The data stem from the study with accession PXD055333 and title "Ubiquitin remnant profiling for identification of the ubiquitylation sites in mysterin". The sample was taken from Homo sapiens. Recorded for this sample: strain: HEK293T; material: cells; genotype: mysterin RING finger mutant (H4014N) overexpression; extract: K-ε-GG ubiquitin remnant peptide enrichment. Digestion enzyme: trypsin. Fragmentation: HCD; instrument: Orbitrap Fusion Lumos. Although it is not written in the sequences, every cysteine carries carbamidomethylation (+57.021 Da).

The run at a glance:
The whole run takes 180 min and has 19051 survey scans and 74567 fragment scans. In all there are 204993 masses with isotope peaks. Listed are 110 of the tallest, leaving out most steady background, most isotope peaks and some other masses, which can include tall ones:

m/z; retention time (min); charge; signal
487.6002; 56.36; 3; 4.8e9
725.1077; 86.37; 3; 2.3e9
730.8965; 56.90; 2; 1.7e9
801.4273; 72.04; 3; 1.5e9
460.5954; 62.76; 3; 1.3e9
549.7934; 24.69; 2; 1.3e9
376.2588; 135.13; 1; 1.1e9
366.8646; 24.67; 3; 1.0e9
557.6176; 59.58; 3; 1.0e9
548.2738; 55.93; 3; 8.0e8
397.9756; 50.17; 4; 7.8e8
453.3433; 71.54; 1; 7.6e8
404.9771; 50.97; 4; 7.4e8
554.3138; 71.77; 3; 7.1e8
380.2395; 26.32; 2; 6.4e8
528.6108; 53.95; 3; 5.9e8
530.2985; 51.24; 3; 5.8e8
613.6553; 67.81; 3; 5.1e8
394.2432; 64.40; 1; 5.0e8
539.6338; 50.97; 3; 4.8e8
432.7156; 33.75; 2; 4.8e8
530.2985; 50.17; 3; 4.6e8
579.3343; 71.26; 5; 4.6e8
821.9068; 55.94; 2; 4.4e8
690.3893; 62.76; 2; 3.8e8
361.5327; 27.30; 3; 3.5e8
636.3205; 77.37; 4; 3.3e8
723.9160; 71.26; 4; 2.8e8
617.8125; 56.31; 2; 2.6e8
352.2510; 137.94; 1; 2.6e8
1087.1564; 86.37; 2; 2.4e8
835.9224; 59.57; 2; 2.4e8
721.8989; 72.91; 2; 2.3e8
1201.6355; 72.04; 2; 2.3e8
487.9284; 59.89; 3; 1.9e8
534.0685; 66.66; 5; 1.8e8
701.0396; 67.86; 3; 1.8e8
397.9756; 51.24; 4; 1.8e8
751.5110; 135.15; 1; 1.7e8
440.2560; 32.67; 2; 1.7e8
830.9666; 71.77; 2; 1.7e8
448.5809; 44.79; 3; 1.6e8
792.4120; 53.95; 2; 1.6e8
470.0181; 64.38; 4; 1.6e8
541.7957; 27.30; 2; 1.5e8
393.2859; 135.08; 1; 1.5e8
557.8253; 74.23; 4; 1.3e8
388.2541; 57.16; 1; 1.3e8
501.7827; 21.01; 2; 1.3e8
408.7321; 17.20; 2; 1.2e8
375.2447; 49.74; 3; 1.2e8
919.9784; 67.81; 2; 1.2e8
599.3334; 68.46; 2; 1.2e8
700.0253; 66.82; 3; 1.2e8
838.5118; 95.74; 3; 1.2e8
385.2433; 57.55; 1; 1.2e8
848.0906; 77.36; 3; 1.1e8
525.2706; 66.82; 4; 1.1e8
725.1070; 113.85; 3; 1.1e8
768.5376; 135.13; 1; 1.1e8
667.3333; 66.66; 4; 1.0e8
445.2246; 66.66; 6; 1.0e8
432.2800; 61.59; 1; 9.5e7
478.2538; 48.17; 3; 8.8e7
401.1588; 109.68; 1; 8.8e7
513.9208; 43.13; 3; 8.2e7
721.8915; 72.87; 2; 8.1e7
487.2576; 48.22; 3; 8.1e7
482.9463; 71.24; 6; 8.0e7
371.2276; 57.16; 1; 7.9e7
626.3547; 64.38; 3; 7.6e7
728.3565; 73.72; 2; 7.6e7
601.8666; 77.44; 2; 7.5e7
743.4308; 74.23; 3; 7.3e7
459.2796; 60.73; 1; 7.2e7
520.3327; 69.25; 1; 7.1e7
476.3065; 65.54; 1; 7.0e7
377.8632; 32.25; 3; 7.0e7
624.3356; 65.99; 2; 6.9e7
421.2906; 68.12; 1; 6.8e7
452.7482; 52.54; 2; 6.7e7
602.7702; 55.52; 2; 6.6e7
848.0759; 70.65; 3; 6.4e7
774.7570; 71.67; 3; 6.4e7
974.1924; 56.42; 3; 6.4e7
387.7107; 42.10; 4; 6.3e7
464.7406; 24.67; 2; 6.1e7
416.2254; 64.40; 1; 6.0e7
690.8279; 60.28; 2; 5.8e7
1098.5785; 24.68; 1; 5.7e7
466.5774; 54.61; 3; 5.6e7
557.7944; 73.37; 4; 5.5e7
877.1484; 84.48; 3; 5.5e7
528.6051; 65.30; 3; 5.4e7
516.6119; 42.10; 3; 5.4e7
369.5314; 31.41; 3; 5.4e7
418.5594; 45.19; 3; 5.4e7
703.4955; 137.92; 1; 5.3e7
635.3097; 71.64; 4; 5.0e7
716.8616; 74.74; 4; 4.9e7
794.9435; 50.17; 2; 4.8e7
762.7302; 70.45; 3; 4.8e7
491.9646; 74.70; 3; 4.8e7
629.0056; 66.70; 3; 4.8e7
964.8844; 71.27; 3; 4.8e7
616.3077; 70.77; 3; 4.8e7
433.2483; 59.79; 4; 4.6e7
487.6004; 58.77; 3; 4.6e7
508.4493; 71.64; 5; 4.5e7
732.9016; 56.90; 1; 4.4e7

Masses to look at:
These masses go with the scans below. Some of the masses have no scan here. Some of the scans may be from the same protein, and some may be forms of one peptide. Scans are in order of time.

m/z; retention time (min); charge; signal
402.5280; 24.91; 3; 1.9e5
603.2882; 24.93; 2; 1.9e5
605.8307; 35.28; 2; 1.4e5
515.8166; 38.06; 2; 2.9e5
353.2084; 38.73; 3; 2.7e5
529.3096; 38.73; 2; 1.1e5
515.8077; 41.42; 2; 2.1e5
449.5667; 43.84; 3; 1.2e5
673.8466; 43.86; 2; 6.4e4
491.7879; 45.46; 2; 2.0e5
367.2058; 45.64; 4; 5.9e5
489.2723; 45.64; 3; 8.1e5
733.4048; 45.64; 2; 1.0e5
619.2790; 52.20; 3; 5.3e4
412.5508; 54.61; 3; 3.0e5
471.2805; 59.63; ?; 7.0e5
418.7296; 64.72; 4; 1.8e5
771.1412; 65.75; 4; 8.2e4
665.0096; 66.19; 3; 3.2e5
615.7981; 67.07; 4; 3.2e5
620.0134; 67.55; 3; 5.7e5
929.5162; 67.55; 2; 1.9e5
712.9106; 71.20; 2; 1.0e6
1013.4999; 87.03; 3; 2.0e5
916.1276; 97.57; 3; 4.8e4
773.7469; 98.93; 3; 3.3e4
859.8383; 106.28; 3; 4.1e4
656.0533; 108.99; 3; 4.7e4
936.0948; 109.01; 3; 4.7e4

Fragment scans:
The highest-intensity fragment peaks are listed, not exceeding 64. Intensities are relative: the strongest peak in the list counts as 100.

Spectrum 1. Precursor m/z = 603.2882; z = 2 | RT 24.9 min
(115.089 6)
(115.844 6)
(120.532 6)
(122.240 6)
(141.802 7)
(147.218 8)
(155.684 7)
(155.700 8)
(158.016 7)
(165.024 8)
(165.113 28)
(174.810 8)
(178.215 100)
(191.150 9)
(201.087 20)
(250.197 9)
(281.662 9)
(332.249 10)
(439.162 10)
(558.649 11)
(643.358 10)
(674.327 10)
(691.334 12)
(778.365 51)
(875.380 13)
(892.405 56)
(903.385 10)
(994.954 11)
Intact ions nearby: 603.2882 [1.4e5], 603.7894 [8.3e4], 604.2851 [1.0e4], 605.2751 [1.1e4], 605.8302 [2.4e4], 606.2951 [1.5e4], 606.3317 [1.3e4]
Annotation:
- y4, 691.33
- y5, 778.37
- y6, 892.41
- b2, 201.09
- y6-17, 875.38
Likeliest peptide: EALNSCNK[GG]R - 0.99

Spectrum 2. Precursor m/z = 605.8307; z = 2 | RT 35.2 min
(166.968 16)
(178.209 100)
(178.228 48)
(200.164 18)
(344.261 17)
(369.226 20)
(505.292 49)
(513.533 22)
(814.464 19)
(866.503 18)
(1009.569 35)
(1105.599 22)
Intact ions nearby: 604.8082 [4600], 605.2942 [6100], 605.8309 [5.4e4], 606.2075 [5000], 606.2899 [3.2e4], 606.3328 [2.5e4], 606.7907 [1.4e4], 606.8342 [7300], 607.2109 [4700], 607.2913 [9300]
Annotation:
- y3, 369.23
- y8, 1009.57
- y8^2, 505.29
Likeliest peptide: NSPVTK[GG]TPPR - 0.60; else none of these - 0.40

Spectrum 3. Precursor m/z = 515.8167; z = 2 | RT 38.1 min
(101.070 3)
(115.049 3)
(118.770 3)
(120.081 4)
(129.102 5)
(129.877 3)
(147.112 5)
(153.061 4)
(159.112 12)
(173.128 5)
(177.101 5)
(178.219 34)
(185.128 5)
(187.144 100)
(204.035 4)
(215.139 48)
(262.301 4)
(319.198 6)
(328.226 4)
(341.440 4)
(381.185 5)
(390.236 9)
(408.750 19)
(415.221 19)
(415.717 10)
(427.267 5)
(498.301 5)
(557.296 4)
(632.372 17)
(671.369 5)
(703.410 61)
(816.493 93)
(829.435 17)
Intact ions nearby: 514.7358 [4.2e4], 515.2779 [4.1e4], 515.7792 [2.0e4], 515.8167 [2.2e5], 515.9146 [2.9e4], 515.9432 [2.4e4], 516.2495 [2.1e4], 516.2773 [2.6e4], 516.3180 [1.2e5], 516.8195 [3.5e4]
Annotation:
- y1, 147.11
- y3, 319.20
- y4, 390.24
- y5, 632.37
- y6, 703.41
- y7, 816.49
- y7^2, 408.75
- b2, 215.14
- b3, 328.23
- y1-18, 129.10
- a2, 187.14
- internal-IA, 185.13
- internal-IAK[GG], 427.27
- internal-IAK[GG]A, 498.30
Likeliest peptide: TLIAK[GG]ATAK - 0.99

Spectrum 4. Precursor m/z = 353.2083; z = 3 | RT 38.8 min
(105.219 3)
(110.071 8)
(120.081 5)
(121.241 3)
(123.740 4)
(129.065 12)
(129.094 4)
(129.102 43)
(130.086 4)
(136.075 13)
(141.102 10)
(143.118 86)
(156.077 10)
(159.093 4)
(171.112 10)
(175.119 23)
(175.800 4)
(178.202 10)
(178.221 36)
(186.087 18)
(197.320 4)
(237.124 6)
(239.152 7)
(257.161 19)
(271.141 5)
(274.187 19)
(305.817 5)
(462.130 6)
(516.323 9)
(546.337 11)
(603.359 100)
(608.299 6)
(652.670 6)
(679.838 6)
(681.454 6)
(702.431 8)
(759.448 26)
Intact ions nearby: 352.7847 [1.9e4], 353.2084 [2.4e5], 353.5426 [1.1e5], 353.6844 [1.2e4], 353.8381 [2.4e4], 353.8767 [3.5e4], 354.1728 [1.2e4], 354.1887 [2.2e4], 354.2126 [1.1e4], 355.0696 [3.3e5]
Annotation:
- y1, 175.12
- y2, 274.19
- y3, 516.32
- y4, 603.36
- y5, 702.43
- y6, 759.45
- b2, 171.11
- y2-17, 257.16
- a2, 143.12
- internal-GA, 129.07
- internal-GAG, 186.09
Likeliest peptide: GLGAGVSK[GG]VR - 0.99

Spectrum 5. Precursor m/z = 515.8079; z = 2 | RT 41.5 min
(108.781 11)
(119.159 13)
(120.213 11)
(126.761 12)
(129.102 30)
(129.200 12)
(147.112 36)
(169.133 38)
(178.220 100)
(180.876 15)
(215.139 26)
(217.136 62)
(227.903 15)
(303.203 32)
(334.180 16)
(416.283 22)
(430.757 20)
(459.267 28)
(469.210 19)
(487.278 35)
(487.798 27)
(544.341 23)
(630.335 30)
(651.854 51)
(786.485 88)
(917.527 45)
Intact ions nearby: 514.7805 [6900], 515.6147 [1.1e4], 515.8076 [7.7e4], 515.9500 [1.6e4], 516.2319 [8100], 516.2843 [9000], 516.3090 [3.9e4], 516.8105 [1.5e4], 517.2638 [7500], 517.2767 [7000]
Annotation:
- y1, 147.11
- y3, 303.20
- y4, 416.28
- y5, 544.34
- y6, 786.49
- y7, 917.53
- y7^2, 459.27
- b3, 487.28
- y1-18, 129.10
- a2, 217.14
Likeliest peptide: LMK[GG]QIGVK - 0.99

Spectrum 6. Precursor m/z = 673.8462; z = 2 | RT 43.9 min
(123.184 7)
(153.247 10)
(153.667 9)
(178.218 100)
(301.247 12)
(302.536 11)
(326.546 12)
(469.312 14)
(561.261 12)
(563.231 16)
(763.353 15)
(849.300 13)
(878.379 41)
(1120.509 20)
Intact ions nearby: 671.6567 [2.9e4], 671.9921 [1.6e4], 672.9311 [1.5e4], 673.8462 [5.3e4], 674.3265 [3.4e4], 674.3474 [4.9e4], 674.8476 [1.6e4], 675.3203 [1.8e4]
Annotation:
- y5, 563.23
- y7, 763.35
- y8, 878.38
- y9, 1120.51
- b3, 469.31
Likeliest peptide: LLK[GG]DSLGGNCR - 0.90

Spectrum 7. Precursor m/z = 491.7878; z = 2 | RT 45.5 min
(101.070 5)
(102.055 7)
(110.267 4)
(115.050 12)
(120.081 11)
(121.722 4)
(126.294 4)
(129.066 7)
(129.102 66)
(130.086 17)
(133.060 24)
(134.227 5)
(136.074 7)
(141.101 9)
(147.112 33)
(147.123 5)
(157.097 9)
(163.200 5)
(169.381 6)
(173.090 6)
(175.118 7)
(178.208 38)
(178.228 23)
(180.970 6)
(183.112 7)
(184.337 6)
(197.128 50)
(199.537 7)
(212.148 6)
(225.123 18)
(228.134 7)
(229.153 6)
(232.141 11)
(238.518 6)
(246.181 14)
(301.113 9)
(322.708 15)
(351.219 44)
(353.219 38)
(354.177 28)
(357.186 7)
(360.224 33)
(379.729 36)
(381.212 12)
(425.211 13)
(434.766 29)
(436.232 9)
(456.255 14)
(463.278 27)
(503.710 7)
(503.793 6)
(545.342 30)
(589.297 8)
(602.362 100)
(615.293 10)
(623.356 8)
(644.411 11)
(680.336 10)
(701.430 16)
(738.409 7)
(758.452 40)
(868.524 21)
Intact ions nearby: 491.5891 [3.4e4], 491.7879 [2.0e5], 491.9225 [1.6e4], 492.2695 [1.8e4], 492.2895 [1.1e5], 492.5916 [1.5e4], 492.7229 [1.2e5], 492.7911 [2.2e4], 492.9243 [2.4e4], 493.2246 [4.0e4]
Annotation:
- y1, 147.11
- y2, 246.18
- y3, 360.22
- y4, 602.36
- y5, 701.43
- y5^2, 351.22
- y6, 758.45
- y6^2, 379.73
- b2, 225.12
- b4, 381.21
- b5, 623.36
- y1-18, 129.10
- y1-17, 130.09
- y2-17, 229.15
- a2, 197.13
- a4, 353.22
- internal-GV, 157.10
- internal-K[GG]N, 357.19
- internal-VK[GG]N, 456.26
- immonium Q, 101.07
Likeliest peptide: [Gln->pyro-Glu]-QIGVK[GG]NVK - 0.99

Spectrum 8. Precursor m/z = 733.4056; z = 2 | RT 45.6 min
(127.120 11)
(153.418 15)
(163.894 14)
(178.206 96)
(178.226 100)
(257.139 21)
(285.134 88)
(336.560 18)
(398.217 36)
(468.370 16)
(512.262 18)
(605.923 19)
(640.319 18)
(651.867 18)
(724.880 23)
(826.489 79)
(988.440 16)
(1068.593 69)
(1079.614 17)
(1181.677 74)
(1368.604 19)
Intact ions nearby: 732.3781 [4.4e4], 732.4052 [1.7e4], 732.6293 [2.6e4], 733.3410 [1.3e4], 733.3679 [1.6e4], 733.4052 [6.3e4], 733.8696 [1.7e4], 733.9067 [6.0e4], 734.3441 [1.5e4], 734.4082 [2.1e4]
Annotation:
- y6, 826.49
- y8, 1068.59
- y9, 1181.68
- b2, 285.13
- b3, 398.22
- b4, 512.26
- b5, 640.32
- a2, 257.14
Likeliest peptide: FHINQPALK[GG]QR - 0.90

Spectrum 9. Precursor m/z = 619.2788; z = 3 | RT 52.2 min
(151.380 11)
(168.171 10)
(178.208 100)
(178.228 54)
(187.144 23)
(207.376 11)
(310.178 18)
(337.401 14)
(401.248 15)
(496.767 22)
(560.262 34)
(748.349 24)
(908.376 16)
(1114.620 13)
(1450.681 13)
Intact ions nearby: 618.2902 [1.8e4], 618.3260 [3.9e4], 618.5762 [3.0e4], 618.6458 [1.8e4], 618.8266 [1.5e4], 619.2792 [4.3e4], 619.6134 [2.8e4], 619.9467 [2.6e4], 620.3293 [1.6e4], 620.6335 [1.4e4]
Annotation:
- y4, 560.26
- y6, 748.35
- y7, 908.38
Likeliest peptide: WDQYK[GG]LCSTPQCR - 0.90

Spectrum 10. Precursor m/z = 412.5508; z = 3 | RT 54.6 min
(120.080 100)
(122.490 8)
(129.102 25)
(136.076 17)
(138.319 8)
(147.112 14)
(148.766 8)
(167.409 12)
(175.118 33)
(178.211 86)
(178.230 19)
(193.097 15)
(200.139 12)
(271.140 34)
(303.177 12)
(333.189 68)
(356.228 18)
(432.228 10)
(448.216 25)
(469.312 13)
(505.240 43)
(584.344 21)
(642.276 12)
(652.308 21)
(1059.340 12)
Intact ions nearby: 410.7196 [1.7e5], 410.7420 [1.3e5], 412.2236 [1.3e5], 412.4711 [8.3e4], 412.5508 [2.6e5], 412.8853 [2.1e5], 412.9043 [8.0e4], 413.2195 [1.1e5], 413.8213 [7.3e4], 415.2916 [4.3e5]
Annotation:
- y1, 175.12
- y3, 333.19
- y4, 448.22
- y5, 505.24
- y6, 652.31
- b2, 356.23
- b3, 469.31
- b4, 584.34
- immonium F, 120.08
Likeliest peptide: LK[GG]IDFGDSAR - 0.99

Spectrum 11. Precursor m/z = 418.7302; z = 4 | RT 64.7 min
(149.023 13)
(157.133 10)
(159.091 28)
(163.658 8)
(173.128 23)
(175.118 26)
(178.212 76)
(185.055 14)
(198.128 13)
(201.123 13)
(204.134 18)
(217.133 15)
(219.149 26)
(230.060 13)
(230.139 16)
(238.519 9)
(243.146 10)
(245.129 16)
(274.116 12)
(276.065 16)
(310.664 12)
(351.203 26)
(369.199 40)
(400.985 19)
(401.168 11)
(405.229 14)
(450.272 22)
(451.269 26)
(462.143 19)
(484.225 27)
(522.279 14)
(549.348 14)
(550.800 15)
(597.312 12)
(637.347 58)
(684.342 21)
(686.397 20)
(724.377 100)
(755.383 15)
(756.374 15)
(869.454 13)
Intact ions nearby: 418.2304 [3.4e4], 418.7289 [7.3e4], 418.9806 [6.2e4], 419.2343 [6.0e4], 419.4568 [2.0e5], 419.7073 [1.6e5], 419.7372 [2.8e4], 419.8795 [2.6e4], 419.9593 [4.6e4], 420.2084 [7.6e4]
Annotation:
- y1, 175.12
- y3, 369.20
- y4, 484.23
- y5, 597.31
- y6, 684.34
- y7, 755.38
- a2, 219.15
Likeliest peptide: VFAK[GG]PFLASLDGHR - 0.90

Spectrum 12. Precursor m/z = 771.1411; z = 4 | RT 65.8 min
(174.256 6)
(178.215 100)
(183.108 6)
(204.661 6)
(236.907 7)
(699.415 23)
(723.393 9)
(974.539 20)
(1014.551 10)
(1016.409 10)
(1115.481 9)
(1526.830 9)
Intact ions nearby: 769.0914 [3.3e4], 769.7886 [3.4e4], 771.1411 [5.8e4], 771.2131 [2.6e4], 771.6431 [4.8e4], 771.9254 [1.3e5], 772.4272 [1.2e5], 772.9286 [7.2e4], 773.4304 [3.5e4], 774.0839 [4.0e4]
Annotation:
- y6, 699.42
- y13, 1526.83
- y18^2, 974.54
- b10-18, 1016.41
- b11-18, 1115.48
Likeliest peptide: ASYGHSQTDSVPGPAVAASK[GG]ENLPVLNTR picked at isotope +1 - 0.60; else none of these - 0.40

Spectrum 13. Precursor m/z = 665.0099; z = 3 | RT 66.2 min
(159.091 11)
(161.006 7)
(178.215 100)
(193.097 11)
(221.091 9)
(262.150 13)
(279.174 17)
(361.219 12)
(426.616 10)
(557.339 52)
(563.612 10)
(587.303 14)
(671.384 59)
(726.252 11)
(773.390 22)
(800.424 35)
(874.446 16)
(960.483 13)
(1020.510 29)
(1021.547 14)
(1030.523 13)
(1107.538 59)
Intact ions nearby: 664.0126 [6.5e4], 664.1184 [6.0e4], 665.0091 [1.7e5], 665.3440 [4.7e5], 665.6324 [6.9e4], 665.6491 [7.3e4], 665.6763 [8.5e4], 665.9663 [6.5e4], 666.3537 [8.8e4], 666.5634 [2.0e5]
Annotation:
- y2, 262.15
- y3, 361.22
- y5, 557.34
- y5^2, 279.17
- y6, 671.38
- y7, 800.42
- y9, 1020.51
- y10, 1107.54
- b6, 773.39
- b9, 1030.52
- internal-GY-28, 193.10
- internal-GY, 221.09
- immonium W, 159.09
Likeliest peptide: VSK[GG]SAWLSGYENPVVSR - 0.99

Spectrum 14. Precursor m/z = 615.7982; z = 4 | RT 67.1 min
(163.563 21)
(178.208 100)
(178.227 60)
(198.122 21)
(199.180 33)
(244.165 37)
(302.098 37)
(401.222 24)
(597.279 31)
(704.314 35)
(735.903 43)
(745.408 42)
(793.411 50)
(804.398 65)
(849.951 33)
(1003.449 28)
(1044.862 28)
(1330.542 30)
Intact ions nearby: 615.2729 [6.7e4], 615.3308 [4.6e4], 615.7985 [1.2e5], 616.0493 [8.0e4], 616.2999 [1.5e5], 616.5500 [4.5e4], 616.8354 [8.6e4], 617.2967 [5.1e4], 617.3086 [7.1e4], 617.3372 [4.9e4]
Annotation:
- y2, 244.17
- y12^2, 735.90
- y13^2, 793.41
- y14^2, 849.95
- internal-EDG, 302.10
Likeliest peptide: EAMEDGEIDGNKVTLDWAK[GG]PK - 0.30; else EAMEDGEIDGNK[GG]VTLDWAKPK - 0.25; else none of these - 0.45
The peaks do not settle the modification site.

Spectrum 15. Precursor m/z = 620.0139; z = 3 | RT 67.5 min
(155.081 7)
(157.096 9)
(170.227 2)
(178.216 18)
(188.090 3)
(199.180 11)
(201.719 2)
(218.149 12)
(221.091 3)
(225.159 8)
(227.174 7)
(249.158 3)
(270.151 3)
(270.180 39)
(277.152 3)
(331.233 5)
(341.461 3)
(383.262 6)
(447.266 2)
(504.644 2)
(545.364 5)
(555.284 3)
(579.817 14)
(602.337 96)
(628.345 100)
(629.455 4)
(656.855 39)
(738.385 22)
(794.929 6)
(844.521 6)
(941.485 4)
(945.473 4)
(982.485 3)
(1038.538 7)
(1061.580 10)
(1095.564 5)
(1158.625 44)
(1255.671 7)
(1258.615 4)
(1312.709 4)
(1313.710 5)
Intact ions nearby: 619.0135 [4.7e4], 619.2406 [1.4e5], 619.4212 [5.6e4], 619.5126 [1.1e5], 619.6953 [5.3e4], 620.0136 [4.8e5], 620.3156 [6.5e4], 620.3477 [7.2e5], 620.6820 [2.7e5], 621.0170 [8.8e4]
Annotation:
- y2, 218.15
- y3, 331.23
- y5, 545.36
- y7, 844.52
- y9, 1061.58
- y10, 1158.63
- y10^2, 579.82
- y11, 1255.67
- y11^2, 628.35
- y12, 1312.71
- y12^2, 656.86
- y13^2, 738.39
- y14^2, 794.93
- b2, 157.10
- b3, 270.18
- b4, 383.26
- internal-GP, 155.08
- internal-LL-28, 199.18
- internal-YG, 221.09
- internal-LL, 227.17
- internal-LY-28, 249.16
- internal-LY, 277.15
- y12 isotope, 1313.71
Likeliest peptide: GVLLYGPPGCGK[GG]TLIAK - 0.99

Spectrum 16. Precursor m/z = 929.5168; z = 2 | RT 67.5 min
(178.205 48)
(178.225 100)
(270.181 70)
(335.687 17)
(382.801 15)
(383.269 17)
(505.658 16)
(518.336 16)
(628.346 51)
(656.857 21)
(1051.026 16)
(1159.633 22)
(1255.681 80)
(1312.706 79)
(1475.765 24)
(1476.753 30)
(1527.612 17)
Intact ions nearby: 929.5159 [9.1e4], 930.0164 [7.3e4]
The same neutral mass as scan 15, at another charge and at about the same time. Shared peaks include that scan's b3, b4, y11, y11^2, y12 and y12^2.
Annotation:
- y11, 1255.68
- y11^2, 628.35
- y12, 1312.71
- y12^2, 656.86
- y13, 1475.77
- b3, 270.18
- b4, 383.27
Likeliest peptide: GVLLYGPPGCGK[GG]TLIAK - 0.50; else GVLLYGPPGCGKTLIAK[GG] - 0.35
The peaks do not settle the modification site.

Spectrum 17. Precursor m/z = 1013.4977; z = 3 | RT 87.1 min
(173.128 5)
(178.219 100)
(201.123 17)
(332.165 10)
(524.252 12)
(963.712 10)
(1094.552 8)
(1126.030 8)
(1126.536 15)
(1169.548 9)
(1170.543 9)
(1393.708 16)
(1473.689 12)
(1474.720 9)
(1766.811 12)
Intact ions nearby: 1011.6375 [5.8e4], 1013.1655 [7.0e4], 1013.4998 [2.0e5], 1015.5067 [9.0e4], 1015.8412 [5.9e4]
Annotation:
- y4, 524.25
- y8, 1094.55
- y11, 1473.69
- y18^2, 1126.03
- y19^2, 1169.55
- b2, 201.12
- b3, 332.17
- a2, 173.13
- y18^2 isotope, 1126.54
Likeliest peptide: TVMIAAISPSSLTYEDTYNTLK[GG]YADR picked at isotope +1 - 0.90

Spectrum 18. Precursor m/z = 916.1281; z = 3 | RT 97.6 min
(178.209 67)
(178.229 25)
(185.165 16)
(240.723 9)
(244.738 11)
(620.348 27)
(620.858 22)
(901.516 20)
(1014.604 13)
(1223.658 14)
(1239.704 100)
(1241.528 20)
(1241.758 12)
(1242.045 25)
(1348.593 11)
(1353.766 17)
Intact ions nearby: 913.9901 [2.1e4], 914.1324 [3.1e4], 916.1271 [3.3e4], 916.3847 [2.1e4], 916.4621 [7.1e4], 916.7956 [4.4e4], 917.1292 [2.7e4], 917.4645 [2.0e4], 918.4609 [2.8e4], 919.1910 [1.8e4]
Annotation:
- y6, 901.52
- y7, 1014.60
- y9, 1239.70
- y9^2, 620.35
- a2, 185.17
Likeliest peptide: VLGWGGSYDDDTQLPQILEK[GG]LER - 0.60; else none of these - 0.40

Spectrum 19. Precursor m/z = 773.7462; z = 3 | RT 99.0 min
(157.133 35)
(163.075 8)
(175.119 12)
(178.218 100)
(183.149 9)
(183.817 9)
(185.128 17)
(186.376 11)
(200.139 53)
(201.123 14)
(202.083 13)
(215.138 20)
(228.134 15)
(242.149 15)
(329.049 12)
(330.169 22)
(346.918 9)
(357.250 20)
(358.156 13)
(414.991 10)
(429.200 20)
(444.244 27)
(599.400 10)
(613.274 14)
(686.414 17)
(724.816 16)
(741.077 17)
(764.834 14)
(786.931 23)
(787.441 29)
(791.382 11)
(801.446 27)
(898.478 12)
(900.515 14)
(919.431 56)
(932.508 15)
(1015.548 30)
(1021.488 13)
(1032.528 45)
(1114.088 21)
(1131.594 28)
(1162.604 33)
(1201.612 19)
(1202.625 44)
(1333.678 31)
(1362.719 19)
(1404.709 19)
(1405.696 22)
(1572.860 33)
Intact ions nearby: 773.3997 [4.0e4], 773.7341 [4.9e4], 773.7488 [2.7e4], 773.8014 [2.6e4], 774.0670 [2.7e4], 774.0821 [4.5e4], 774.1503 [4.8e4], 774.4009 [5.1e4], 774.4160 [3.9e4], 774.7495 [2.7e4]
Annotation:
- y3, 357.25
- y5, 686.41
- y6, 801.45
- y7, 900.52
- y8, 1015.55
- y9, 1162.60
- y11, 1362.72
- y13, 1572.86
- y13^2, 786.93
- b2, 202.08
Likeliest peptide: NSSMLTLPLSLFDVDSK[GG]PLK - 0.85; else none of these - 0.15

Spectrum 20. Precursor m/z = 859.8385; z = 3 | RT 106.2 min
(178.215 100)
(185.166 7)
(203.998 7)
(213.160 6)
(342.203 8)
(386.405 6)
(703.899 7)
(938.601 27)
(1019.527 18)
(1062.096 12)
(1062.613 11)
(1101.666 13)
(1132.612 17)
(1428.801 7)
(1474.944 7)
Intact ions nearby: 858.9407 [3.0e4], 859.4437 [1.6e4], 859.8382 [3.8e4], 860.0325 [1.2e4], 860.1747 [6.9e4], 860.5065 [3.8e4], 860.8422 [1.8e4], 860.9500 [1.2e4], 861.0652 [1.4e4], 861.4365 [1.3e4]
Annotation:
- y8, 938.60
- y9, 1101.67
- b2, 213.16
- b3, 342.20
- a2, 185.17
Likeliest peptide: VIELPNIQK[GG]VEVYPVELLLVR - 0.90

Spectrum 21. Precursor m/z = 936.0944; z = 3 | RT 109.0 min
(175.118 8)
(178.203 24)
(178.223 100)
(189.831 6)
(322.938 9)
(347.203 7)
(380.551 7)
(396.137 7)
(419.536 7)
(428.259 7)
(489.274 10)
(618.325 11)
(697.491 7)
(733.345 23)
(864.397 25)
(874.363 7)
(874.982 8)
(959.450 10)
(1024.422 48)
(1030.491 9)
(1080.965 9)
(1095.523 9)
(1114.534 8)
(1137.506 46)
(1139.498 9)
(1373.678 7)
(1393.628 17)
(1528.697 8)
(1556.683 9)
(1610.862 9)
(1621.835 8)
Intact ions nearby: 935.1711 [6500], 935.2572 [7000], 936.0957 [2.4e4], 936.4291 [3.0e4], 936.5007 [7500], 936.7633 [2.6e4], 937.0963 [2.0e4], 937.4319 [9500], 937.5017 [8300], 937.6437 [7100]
Annotation:
- y1, 175.12
- y4, 489.27
- y5, 618.33
- y6, 733.35
- y7, 864.40
- y8, 1024.42
- y9, 1137.51
- y12, 1528.70
- b7, 959.45
- b8, 1030.49
- b11, 1393.63
- b12, 1556.68
Likeliest peptide: [Gln->pyro-Glu]-QITK[GG]EDFATFDYILCMDESNLR - 0.99

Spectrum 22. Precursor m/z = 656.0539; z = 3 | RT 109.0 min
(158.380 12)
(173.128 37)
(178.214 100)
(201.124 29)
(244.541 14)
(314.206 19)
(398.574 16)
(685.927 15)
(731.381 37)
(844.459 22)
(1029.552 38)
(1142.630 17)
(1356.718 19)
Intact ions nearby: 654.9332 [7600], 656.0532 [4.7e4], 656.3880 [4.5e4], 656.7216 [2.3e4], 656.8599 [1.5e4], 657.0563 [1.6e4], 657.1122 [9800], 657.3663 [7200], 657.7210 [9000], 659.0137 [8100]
Annotation:
- y6, 731.38
- y7, 844.46
- y9, 1029.55
- y10, 1142.63
- b2, 201.12
- b3, 314.21
- a2, 173.13
Likeliest peptide: SLLALINVLNALADAK[GG]GR - 0.90

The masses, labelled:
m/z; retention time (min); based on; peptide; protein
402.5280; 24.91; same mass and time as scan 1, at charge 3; EALNSCNK[GG]R; NCL
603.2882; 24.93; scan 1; EALNSCNK[GG]R; NCL
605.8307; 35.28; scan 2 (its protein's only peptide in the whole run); NSPVTK[GG]TPPR (uncertain); EIF4EBP1, if the peptide is right (rests on one peptide)
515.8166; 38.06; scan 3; TLIAK[GG]ATAK; ATAD1
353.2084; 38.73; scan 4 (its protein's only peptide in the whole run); GLGAGVSK[GG]VR; ARAP1 (rests on one peptide)
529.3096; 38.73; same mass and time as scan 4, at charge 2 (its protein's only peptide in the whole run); GLGAGVSK[GG]VR; ARAP1 (rests on one peptide)
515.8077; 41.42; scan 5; LMK[GG]QIGVK; ATAD1
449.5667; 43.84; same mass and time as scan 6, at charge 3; LLK[GG]DSLGGNCR; KIF18B
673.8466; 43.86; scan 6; LLK[GG]DSLGGNCR; KIF18B
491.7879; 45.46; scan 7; [Gln->pyro-Glu]-QIGVK[GG]NVK; ATAD1
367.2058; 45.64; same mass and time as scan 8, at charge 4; FHINQPALK[GG]QR; ATAD1
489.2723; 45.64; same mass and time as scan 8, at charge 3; FHINQPALK[GG]QR; ATAD1
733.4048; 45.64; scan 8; FHINQPALK[GG]QR; ATAD1
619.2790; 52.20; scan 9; WDQYK[GG]LCSTPQCR; TSTD2
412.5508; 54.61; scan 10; LK[GG]IDFGDSAR; GNAI1
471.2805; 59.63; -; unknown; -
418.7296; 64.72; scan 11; VFAK[GG]PFLASLDGHR; DCAF13
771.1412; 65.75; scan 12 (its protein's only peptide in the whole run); ASYGHSQTDSVPGPAVAASK[GG]ENLPVLNTR picked at isotope +1 (uncertain); DGKH, if the peptide is right (rests on one peptide)
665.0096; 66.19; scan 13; VSK[GG]SAWLSGYENPVVSR; a variant or close relative of P4HA1
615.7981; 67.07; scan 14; EAMEDGEIDGNKVTLDWAK[GG]PK (only a guess); NCL, if the peptide is right
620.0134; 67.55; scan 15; GVLLYGPPGCGK[GG]TLIAK; ATAD1
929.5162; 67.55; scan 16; GVLLYGPPGCGK[GG]TLIAK (site uncertain); ATAD1
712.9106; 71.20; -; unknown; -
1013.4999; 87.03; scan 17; TVMIAAISPSSLTYEDTYNTLK[GG]YADR picked at isotope +1; KIF18B
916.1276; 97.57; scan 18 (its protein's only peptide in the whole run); VLGWGGSYDDDTQLPQILEK[GG]LER (uncertain); DGKH, if the peptide is right (rests on one peptide)
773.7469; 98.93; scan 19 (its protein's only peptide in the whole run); NSSMLTLPLSLFDVDSK[GG]PLK; USP18 (rests on one peptide)
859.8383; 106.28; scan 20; VIELPNIQK[GG]VEVYPVELLLVR; USP11
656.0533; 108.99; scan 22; SLLALINVLNALADAK[GG]GR; KIF18B
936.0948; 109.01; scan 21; [Gln->pyro-Glu]-QITK[GG]EDFATFDYILCMDESNLR; ACP1

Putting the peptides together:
- Scans 3, 5, 7, 8, 15 and 16: 5 peptides of Outer mitochondrial transmembrane helix translocase (ATAD1, Q8NBU5). These scans cover residues 58-68, 128-148 and 255-265 of its 361 residues.
- Scans 6, 17 and 22: 3 peptides of Kinesin-like protein KIF18B (KIF18B, Q86Y91). These scans cover residues 280-297 and 311-347 of its 852 residues.